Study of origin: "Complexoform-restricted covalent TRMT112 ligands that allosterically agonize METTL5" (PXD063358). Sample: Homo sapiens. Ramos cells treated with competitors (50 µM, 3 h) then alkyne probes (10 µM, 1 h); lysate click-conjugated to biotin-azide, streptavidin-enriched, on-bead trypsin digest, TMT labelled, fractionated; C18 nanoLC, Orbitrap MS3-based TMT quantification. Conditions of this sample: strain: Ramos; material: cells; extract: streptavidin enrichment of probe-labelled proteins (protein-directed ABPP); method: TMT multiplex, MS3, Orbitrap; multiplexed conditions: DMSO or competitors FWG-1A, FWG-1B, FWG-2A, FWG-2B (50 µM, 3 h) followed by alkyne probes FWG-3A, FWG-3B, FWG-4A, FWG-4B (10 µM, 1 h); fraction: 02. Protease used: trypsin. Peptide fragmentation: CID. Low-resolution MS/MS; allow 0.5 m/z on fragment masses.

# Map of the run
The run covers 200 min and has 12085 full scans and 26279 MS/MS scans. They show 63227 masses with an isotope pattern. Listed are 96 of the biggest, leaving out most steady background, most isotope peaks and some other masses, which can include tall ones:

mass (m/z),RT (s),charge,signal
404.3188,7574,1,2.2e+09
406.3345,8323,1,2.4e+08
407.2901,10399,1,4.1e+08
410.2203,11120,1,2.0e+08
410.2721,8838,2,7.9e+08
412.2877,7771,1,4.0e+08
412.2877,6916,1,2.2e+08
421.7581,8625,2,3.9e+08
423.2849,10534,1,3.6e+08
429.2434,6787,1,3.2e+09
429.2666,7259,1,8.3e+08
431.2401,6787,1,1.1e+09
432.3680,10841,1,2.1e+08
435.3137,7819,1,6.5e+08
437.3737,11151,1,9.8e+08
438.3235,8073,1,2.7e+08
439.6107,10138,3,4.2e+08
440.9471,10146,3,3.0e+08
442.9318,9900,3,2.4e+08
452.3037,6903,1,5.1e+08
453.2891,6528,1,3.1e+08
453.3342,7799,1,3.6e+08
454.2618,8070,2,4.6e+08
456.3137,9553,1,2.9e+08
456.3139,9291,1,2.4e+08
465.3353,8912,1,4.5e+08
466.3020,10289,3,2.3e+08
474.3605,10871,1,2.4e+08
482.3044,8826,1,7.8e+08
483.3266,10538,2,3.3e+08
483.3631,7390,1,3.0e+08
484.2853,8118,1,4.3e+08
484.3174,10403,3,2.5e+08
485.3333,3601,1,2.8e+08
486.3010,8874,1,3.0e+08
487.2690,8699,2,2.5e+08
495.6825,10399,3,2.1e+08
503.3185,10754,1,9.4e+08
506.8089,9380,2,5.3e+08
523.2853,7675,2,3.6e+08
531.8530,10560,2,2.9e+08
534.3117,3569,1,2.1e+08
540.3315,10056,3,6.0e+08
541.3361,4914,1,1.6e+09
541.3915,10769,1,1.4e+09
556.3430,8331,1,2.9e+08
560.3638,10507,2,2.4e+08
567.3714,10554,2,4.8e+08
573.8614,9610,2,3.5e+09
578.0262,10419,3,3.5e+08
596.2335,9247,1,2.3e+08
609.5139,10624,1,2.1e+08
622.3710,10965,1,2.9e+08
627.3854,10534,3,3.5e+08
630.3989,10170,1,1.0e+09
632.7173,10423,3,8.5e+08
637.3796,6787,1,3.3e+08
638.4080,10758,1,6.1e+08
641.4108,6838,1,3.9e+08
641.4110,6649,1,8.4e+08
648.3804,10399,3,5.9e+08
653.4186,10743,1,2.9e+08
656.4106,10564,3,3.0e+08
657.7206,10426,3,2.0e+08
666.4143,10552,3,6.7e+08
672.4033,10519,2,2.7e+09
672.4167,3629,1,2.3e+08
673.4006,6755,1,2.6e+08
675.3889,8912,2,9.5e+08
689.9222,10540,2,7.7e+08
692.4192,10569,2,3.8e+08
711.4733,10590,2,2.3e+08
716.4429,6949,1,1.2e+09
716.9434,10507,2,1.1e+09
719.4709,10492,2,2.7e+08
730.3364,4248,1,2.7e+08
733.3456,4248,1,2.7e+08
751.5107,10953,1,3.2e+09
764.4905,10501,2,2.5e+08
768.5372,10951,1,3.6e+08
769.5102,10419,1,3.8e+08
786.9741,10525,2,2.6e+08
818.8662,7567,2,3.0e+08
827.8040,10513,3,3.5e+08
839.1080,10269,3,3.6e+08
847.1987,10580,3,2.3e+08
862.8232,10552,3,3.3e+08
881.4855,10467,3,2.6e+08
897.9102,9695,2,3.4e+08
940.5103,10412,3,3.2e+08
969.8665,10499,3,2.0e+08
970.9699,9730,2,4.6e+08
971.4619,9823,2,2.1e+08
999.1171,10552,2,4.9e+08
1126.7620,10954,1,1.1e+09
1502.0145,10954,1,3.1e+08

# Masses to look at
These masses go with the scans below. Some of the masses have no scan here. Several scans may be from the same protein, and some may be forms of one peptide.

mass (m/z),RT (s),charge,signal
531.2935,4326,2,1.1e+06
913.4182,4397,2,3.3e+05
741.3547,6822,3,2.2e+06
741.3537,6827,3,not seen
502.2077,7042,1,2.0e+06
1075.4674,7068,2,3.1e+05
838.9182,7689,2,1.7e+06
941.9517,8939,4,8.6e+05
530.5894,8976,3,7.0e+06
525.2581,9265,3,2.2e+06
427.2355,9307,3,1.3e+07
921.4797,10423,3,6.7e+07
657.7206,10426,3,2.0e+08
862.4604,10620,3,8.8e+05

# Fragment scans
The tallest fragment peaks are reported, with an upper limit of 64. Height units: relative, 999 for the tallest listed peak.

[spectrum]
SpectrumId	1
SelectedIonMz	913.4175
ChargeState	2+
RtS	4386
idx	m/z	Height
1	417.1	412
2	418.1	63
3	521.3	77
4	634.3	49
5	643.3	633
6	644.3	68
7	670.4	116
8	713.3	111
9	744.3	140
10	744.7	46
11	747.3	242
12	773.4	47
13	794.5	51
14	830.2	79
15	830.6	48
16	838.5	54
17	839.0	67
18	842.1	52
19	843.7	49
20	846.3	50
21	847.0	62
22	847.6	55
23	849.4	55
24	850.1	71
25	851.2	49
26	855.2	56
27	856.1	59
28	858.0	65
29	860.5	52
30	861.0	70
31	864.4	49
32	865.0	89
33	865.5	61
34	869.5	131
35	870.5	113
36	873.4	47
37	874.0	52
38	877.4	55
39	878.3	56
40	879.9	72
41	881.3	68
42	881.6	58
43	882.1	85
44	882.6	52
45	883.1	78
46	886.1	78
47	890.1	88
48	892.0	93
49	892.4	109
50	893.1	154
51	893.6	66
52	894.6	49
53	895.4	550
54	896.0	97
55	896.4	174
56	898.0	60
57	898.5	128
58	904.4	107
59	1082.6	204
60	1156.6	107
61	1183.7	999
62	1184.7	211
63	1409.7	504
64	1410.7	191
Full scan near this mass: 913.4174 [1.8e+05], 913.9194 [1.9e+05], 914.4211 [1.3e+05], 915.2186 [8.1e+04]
Fragment matches:
417.1,y4
643.3,y6
744.3,y7
1156.6,y11
670.4,b3
1082.6,b7
1183.7,b8
1409.7,b10
878.3,b5-H2O
904.4,precursor-H2O^2
418.1,y4 13C
644.3,y6 13C
1184.7,b8 13C
1410.7,b10 13C
Putative peptide: (+304.21)-YTTPEDATPEPGED
Match confidence: fair

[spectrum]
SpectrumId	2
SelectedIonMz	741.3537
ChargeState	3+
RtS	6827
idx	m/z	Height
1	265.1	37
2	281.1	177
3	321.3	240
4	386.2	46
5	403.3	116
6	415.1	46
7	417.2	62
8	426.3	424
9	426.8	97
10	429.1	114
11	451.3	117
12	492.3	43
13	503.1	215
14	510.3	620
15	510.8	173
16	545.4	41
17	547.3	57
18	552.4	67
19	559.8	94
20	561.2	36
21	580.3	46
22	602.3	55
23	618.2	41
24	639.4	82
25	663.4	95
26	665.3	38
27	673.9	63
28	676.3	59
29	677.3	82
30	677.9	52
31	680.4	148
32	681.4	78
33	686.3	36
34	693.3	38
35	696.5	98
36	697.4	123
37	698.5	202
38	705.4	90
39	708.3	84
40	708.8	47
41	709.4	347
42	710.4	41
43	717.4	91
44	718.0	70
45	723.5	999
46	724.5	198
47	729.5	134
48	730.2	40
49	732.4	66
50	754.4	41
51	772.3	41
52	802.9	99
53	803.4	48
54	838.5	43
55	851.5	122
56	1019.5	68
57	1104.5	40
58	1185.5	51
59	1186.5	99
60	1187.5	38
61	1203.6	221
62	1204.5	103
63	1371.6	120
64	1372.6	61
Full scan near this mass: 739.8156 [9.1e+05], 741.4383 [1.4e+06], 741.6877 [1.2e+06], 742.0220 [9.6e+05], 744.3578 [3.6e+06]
Fragment matches:
451.3,y1
552.4,y2
639.4,y3
754.4,y4
851.5,y5
426.3,y5^2
1019.5,y7
510.3,y7^2
559.8,y8^2
673.9,y11^2
717.4,y12^2
802.9,y14^2
838.5,y15^2
547.3,b5
618.2,b6
1104.5,b12
1203.6,b13
602.3,b13^2
1371.6,b15
686.3,b15^2
415.1,b4-H2O
772.3,b8-NH3
1185.5,b13-H2O
1186.5,b13-NH3
677.3,b15-H2O^2
1187.5,b13-NH3 13C
1204.5,b13 13C
1372.6,b15 13C
Putative peptide: TEDSNAGNSGGNVPAPDSTK(+304.21)
Match confidence: firm

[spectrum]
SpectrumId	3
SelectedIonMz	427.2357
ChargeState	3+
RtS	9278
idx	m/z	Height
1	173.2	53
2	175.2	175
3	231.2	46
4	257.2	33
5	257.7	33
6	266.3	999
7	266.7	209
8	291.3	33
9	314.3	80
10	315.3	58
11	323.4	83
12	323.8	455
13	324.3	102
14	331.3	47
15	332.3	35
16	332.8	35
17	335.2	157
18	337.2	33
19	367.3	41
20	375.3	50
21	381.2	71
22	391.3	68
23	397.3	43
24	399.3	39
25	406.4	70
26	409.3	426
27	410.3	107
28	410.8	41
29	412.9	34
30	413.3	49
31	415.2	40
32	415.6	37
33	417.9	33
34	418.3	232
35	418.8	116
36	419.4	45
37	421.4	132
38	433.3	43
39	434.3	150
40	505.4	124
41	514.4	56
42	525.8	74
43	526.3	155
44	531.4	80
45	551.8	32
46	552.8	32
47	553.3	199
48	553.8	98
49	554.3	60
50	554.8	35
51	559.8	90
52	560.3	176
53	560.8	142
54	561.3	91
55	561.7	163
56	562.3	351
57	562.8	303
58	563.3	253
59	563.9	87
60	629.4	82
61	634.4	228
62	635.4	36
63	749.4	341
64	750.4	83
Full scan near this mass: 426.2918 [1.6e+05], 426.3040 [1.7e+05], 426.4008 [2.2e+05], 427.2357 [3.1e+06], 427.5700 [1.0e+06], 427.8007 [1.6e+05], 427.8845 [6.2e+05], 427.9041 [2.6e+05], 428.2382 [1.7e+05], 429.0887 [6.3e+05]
Fragment matches:
175.2,y1
331.3,y2
531.4,y4
266.3,y4^2
323.8,y5^2
434.3,b1
505.4,b2
634.4,b3
749.4,b4
375.3,b4^2
418.8,b5^2
553.3,b7^2
314.3,y2-NH3
629.4,y5-NH3
406.4,a1
421.4,precursor-H2O^3
635.4,b3 13C
750.4,b4 13C
Putative peptide: (+304.21)-EAEDSLRR
Match confidence: firm

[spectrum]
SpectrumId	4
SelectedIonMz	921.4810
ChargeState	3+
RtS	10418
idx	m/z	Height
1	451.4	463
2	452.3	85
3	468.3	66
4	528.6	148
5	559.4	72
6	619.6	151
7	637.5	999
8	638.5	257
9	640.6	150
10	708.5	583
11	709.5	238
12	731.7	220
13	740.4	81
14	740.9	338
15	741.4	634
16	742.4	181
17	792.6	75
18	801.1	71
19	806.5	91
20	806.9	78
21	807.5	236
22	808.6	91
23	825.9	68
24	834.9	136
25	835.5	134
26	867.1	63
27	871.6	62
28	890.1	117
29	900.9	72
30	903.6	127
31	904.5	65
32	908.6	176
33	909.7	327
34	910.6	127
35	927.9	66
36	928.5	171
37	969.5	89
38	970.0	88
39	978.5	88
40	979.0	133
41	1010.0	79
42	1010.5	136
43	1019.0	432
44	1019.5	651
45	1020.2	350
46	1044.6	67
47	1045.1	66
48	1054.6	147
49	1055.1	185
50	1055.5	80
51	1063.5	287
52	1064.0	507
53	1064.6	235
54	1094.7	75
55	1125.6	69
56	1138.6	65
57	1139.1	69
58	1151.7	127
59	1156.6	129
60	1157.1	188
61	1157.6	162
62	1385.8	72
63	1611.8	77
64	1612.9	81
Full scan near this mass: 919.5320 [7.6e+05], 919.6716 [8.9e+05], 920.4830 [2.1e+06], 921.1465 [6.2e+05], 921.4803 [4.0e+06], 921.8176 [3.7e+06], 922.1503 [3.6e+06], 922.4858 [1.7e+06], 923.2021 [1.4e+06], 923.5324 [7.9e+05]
Fragment matches:
451.4,y1
637.5,y2
708.5,y3
807.5,y4
908.6,y5
1094.7,y6
1151.7,y7
468.3,b1
741.4,b4
909.7,b6
1010.5,b7
1125.6,b8
1611.8,b14
806.5,b14^2
834.9,b15^2
978.5,b17^2
1063.5,b19^2
1156.6,b20^2
1139.1,y20-H2O^2
740.9,b13-H2O^2
825.9,b15-H2O^2
969.5,b17-H2O^2
1019.0,b18-H2O^2
1054.6,b19-H2O^2
452.3,y1 13C
638.5,y2 13C
709.5,y3 13C
742.4,b4 13C
808.6,y4 13C
910.6,b6 13C
1612.9,b14 13C
Putative peptide: (+304.21)-YDSAPATDGSGTALGWTVAWK(+304.21)
Match confidence: firm

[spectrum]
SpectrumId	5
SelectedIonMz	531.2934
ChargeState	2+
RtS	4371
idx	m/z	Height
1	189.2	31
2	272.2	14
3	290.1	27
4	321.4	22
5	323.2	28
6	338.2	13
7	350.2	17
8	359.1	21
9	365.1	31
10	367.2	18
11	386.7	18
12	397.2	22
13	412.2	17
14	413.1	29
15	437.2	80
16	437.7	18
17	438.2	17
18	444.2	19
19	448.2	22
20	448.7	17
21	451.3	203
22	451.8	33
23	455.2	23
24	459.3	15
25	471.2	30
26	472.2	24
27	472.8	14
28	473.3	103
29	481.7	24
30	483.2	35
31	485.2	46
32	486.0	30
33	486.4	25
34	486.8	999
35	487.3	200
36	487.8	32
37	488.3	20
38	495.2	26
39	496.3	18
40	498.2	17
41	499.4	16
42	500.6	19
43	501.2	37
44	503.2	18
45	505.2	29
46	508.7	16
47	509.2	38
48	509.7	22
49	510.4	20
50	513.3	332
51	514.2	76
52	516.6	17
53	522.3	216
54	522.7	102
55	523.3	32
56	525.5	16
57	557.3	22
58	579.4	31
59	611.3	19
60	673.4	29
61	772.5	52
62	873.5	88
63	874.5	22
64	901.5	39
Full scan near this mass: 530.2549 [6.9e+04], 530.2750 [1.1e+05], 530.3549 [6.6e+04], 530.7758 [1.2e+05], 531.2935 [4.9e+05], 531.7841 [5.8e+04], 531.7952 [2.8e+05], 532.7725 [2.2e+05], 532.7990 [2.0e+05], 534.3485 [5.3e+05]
Fragment matches: -
Putative peptide: no confident match

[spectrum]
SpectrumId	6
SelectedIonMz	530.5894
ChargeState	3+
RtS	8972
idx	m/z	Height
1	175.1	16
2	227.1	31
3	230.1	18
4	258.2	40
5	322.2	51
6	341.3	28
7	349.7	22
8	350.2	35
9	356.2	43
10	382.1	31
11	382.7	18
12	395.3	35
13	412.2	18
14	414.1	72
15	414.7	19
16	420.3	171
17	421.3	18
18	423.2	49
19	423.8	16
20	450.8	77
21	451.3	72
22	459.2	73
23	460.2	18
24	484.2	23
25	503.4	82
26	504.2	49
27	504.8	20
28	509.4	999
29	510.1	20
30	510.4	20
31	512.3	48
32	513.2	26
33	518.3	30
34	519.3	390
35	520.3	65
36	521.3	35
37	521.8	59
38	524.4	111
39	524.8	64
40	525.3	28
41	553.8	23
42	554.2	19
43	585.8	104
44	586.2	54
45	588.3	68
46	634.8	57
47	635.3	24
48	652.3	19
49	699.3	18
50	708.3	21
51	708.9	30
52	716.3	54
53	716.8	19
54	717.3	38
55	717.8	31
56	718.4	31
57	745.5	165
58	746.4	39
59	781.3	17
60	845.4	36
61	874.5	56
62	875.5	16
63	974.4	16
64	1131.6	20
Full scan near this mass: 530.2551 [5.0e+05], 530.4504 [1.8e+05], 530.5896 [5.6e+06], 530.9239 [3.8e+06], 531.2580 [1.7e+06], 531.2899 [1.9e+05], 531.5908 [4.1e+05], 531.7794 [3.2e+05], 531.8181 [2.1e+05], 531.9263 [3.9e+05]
Fragment matches:
175.1,y1
322.2,y2
459.2,y3
588.3,y4
716.3,y5
845.4,y6
423.2,y6^2
974.4,y7
585.8,y9^2
420.3,b1
519.3,b2
745.5,b4
874.5,b5
1131.6,b7
634.8,b8^2
708.3,b9^2
349.7,y5-H2O^2
524.4,precursor-H2O^3
421.3,b1 13C
460.2,y3 13C
520.3,b2 13C
746.4,b4 13C
875.5,b5 13C
Putative peptide: (+304.21)-DVPEEQEHM(+15.99)R
Match confidence: firm

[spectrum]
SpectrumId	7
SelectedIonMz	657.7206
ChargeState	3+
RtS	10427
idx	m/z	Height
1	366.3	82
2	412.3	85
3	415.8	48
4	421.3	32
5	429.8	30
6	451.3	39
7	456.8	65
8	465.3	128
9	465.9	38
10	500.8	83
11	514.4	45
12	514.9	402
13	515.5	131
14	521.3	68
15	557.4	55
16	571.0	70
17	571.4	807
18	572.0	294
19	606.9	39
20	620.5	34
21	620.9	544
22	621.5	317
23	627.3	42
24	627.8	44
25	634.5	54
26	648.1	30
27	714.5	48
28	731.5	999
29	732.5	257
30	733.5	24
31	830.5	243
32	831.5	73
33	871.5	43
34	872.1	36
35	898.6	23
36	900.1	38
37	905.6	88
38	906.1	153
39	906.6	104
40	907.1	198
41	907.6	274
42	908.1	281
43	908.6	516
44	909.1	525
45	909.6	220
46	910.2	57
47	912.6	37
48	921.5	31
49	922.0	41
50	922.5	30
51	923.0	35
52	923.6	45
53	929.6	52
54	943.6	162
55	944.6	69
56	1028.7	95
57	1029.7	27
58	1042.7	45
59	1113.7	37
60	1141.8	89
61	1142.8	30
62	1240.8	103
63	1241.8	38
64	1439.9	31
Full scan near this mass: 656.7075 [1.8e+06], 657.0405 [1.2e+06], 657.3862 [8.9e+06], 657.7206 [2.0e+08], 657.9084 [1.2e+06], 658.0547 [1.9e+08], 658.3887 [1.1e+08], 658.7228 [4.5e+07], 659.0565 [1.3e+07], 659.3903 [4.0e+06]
Fragment matches:
521.3,y4
634.5,y5
731.5,y6
366.3,y6^2
830.5,y7
415.8,y7^2
943.6,y8
1042.7,y9
1113.7,y10
557.4,y10^2
1439.9,y14
429.8,b6^2
929.6,b7
465.3,b7^2
1028.7,b8
514.9,b8^2
1141.8,b9
571.4,b9^2
1240.8,b10
620.9,b10^2
714.5,y6-NH3
514.4,b2-H2O
912.6,b7-NH3
732.5,y6 13C
831.5,y7 13C
944.6,y8 13C
1029.7,b8 13C
1142.8,b9 13C
1241.8,b10 13C
Putative peptide: (+304.21)-ARPASAAVLVPLC(+57.02)SVR
Match confidence: firm

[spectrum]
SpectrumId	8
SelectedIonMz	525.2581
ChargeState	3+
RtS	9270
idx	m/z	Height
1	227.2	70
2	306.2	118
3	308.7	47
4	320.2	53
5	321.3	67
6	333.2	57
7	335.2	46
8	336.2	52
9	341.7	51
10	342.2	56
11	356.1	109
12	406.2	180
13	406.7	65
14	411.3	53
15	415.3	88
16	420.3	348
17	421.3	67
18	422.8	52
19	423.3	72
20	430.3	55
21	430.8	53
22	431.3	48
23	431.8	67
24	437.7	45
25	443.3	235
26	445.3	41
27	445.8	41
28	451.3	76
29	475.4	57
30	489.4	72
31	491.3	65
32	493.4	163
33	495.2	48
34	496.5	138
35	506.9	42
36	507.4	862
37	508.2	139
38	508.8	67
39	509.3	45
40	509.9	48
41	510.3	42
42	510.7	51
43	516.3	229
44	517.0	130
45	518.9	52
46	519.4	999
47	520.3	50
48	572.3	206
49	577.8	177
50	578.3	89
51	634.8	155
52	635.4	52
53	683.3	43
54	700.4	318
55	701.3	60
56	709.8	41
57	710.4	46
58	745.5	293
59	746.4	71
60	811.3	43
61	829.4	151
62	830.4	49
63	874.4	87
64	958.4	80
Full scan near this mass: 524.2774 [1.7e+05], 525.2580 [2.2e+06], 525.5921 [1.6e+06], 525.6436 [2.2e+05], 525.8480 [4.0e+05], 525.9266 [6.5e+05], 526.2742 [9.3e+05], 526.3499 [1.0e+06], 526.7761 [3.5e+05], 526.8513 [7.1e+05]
Relative to scan 6, this peptide measures about 15.99 Da lighter. Recurring here: scan 6's b1, b4, b5 and b8^2. Shifted by that mass, divided by the ion's charge: that scan's y2 to 306.2, y3 to 443.3, y4 to 572.3, y6 to 829.4, y6^2 to 415.3.
Fragment matches:
306.2,y2
443.3,y3
572.3,y4
829.4,y6
415.3,y6^2
958.4,y7
577.8,y9^2
420.3,b1
745.5,b4
874.4,b5
437.7,b5^2
634.8,b8^2
406.2,y6-H2O^2
491.3,a2
700.4,b9^2 or y5
421.3,b1 13C
746.4,b4 13C
830.4,y6 13C
Putative peptide: (+304.21)-DVPEEQEHMR
Match confidence: firm

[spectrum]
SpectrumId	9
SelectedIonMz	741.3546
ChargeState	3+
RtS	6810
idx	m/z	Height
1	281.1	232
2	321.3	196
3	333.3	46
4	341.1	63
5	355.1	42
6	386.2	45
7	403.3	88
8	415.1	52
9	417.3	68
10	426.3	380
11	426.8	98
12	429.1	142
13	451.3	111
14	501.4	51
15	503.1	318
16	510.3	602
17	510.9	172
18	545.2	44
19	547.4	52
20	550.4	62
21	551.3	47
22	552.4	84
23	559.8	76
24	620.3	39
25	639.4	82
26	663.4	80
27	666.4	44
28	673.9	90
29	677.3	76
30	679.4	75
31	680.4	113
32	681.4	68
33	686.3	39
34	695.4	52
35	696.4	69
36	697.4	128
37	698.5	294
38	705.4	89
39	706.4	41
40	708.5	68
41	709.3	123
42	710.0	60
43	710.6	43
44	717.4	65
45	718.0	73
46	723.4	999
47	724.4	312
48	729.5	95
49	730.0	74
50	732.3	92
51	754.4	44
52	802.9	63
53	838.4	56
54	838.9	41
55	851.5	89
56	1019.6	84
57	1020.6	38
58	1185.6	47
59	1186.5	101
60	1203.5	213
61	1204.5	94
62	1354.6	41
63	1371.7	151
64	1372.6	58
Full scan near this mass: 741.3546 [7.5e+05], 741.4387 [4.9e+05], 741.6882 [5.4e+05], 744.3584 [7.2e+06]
The same precursor as scan 2 and at about the same time. The peaks in common include that scan's y5^2, y7, y7^2, y8^2, y11^2, y12^2, y14^2 and y15^2.
Fragment matches:
451.3,y1
552.4,y2
639.4,y3
754.4,y4
851.5,y5
426.3,y5^2
1019.6,y7
510.3,y7^2
559.8,y8^2
673.9,y11^2
717.4,y12^2
802.9,y14^2
838.4,y15^2
547.4,b5
1203.5,b13
1371.7,b15
686.3,b15^2
415.1,b4-H2O
1185.6,b13-H2O
1186.5,b13-NH3
1354.6,b15-NH3
677.3,b15-H2O^2
1020.6,y7 13C
1204.5,b13 13C
1372.6,b15 13C
Putative peptide: TEDSNAGNSGGNVPAPDSTK(+304.21)
Match confidence: firm

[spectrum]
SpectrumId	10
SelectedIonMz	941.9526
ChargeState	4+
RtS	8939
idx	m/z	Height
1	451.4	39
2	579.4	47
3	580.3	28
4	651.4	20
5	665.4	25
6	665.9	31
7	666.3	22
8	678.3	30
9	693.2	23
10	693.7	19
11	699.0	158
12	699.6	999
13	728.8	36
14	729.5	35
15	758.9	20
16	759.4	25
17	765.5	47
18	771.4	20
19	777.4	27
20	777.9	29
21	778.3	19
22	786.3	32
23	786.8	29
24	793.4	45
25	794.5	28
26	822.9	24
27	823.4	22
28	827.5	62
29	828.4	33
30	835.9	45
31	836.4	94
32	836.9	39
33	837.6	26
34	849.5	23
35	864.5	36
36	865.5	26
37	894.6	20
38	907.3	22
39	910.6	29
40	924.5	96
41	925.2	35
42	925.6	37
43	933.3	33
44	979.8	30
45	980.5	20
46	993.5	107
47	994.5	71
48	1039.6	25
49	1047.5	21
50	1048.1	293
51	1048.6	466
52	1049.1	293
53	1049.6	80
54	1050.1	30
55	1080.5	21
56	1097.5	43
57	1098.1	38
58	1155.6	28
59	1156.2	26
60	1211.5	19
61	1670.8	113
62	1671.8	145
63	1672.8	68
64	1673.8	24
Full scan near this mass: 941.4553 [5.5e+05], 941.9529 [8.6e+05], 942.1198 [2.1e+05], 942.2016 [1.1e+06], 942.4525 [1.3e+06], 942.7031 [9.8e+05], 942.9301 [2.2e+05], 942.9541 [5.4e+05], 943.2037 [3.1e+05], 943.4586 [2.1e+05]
Fragment matches:
451.4,y1
579.4,y2
765.5,y4
1048.1,y14^2
1097.5,y15^2
665.4,b4
793.4,b5
864.5,b6
993.5,b7
1080.5,b8
1670.8,b13
835.9,b13^2
1156.2,b19^2
794.5,b5 13C
994.5,b7 13C
1671.8,b13 13C
Putative peptide: (+304.21)-GSSEQAESDNM(+15.99)DVPPEDDSK(+304.21)EGAGEQK(+304.21)
Match confidence: firm

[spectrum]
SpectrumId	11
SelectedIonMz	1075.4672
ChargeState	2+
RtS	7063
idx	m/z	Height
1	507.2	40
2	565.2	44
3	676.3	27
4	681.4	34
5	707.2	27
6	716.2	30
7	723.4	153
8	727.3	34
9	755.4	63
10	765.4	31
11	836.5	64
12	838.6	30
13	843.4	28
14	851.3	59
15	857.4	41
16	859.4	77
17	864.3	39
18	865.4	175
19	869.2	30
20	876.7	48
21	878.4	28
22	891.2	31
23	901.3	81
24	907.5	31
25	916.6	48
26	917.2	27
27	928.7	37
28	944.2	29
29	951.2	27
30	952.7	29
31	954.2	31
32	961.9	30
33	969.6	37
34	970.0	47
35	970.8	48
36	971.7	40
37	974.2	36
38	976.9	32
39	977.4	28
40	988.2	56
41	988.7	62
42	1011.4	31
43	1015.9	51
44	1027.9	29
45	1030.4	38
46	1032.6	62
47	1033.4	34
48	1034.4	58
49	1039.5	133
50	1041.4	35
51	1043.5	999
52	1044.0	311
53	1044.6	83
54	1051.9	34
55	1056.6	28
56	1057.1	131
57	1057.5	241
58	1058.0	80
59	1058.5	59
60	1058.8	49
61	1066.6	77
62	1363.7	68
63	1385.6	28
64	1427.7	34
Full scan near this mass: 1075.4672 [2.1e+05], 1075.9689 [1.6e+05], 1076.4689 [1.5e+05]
Fragment matches:
507.2,y5
723.4,y7
1385.6,y13
765.4,b5
836.5,b6
907.5,b7
1427.7,b11
676.3,b4-H2O
Putative peptide: (+304.21)-AAC(+57.02)SAAAM(+15.99)EEDSEASSSR
Match confidence: good

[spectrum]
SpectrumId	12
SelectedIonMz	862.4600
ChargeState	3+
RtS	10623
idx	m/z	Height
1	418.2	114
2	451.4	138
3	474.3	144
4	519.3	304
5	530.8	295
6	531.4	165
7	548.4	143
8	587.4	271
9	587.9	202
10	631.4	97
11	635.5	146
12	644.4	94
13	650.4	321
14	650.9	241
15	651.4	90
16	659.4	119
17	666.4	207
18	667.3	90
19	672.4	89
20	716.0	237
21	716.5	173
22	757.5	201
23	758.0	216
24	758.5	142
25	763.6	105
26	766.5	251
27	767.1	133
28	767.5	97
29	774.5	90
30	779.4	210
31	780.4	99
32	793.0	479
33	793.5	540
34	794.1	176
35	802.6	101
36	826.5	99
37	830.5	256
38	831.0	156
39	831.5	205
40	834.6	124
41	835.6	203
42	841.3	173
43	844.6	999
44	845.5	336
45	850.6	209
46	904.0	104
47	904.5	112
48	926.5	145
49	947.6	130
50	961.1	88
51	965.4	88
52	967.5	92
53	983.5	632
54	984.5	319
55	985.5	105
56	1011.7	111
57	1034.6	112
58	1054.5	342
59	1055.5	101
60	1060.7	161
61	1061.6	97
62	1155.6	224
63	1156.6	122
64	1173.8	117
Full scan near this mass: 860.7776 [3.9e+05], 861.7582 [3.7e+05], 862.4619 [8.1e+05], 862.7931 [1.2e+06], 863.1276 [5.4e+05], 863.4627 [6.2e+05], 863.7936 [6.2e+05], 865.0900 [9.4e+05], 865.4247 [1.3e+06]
Fragment matches:
418.2,y4
519.3,y5
666.4,y6
779.4,y7
926.5,y8
983.5,y9
1054.5,y10
1155.6,y11
763.6,y15^2
834.6,b5
947.6,b6
1060.7,b7
1173.8,b8
716.0,b11^2
766.5,b12^2
830.5,b14^2
904.0,b15^2
965.4,y9-H2O
793.0,b13-H2O^2
667.3,y6 13C
780.4,y7 13C
984.5,y9 13C
1055.5,y10 13C
1061.6,b7 13C
1156.6,y11 13C
Putative peptide: (+304.21)-TLPSMLILSGLTAGM(+15.99)LM(+15.99)TDAGR
Match confidence: firm

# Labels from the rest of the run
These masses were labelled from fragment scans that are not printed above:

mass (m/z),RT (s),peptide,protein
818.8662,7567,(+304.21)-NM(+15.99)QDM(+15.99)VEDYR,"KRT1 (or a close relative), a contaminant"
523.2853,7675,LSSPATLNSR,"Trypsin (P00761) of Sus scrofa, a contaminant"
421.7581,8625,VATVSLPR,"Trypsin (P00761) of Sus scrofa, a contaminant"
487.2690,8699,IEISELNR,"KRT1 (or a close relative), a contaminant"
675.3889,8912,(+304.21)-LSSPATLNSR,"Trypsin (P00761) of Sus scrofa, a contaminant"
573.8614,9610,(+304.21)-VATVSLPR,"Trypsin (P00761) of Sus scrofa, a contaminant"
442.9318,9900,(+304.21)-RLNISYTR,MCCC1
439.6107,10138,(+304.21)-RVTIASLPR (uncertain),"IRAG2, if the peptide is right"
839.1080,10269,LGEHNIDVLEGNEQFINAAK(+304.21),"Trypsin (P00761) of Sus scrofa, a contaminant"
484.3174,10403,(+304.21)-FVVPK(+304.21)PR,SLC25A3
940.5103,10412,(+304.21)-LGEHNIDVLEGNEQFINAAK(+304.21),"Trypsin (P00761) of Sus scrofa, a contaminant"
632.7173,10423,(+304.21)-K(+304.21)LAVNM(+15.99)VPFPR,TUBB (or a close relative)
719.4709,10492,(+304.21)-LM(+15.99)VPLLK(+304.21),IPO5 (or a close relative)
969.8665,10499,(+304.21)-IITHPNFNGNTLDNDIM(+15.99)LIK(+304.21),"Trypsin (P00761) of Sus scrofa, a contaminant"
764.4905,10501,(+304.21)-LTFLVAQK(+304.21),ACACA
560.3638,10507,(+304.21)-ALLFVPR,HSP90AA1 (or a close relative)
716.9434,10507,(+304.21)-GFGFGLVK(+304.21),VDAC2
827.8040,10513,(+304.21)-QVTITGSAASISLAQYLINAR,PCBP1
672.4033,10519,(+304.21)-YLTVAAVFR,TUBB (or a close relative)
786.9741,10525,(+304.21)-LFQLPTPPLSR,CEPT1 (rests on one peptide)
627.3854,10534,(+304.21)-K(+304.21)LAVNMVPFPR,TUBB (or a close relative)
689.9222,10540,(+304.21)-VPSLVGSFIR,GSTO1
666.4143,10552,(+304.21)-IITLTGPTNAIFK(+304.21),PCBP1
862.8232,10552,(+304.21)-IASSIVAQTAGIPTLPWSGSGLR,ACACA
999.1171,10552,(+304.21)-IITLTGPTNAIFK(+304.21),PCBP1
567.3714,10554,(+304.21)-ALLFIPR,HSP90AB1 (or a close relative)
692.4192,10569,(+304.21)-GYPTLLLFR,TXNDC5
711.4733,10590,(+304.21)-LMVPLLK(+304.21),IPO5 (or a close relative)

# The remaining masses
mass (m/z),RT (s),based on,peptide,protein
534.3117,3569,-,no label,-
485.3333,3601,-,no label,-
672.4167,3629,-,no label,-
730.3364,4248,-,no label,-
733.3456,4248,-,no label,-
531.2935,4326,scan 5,no label,-
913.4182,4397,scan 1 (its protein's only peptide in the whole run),(+304.21)-YTTPEDATPEPGED (uncertain),"GNAS, if the peptide is right (rests on one peptide)"
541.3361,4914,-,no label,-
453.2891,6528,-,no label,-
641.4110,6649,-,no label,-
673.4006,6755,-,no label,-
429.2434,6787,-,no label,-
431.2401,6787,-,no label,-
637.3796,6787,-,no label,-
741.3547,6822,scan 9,TEDSNAGNSGGNVPAPDSTK(+304.21),GOLGA3
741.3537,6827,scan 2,TEDSNAGNSGGNVPAPDSTK(+304.21),GOLGA3
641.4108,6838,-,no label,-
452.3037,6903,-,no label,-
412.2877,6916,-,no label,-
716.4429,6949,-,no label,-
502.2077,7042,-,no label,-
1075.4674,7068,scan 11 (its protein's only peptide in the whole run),(+304.21)-AAC(+57.02)SAAAM(+15.99)EEDSEASSSR,UBE3A (rests on one peptide)
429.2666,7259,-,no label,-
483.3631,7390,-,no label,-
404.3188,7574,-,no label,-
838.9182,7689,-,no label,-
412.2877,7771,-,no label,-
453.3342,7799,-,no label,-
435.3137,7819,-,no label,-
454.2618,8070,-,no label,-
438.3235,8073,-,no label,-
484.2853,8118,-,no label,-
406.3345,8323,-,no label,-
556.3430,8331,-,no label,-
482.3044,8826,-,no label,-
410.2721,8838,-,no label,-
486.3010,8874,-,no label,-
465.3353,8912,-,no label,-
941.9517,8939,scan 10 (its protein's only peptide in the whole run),(+304.21)-GSSEQAESDNM(+15.99)DVPPEDDSK(+304.21)EGAGEQK(+304.21),ILF3 (rests on one peptide)
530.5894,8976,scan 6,(+304.21)-DVPEEQEHM(+15.99)R,AGPAT5
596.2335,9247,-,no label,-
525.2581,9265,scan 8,(+304.21)-DVPEEQEHMR,AGPAT5
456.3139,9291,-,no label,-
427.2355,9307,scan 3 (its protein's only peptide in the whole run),(+304.21)-EAEDSLRR,NARS1 (rests on one peptide)
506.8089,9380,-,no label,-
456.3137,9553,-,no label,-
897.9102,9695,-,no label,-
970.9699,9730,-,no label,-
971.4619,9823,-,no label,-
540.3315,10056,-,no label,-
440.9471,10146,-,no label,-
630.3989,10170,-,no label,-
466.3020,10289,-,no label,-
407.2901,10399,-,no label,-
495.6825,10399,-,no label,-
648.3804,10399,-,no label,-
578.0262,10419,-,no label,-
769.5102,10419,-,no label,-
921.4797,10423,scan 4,(+304.21)-YDSAPATDGSGTALGWTVAWK(+304.21),"Streptavidin (P22629) of Streptomyces avidinii, a contaminant"
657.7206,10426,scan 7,(+304.21)-ARPASAAVLVPLC(+57.02)SVR,NUDT8
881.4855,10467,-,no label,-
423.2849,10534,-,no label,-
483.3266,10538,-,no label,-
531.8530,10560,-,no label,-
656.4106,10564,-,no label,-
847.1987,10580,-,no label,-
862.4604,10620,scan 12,(+304.21)-TLPSMLILSGLTAGM(+15.99)LM(+15.99)TDAGR,AGPAT5
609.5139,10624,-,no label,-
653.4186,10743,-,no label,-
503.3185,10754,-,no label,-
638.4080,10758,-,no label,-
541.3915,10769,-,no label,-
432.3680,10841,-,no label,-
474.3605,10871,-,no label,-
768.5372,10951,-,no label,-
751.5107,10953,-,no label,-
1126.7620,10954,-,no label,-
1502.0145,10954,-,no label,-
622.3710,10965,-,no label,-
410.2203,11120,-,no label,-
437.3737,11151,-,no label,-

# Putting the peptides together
- Scans 6, 8 and 12: 2 peptides of 1-acyl-sn-glycerol-3-phosphate acyltransferase epsilon (AGPAT5, Q9NUQ2). These scans cover residues 269-278 and 321-342 of its 364 residues.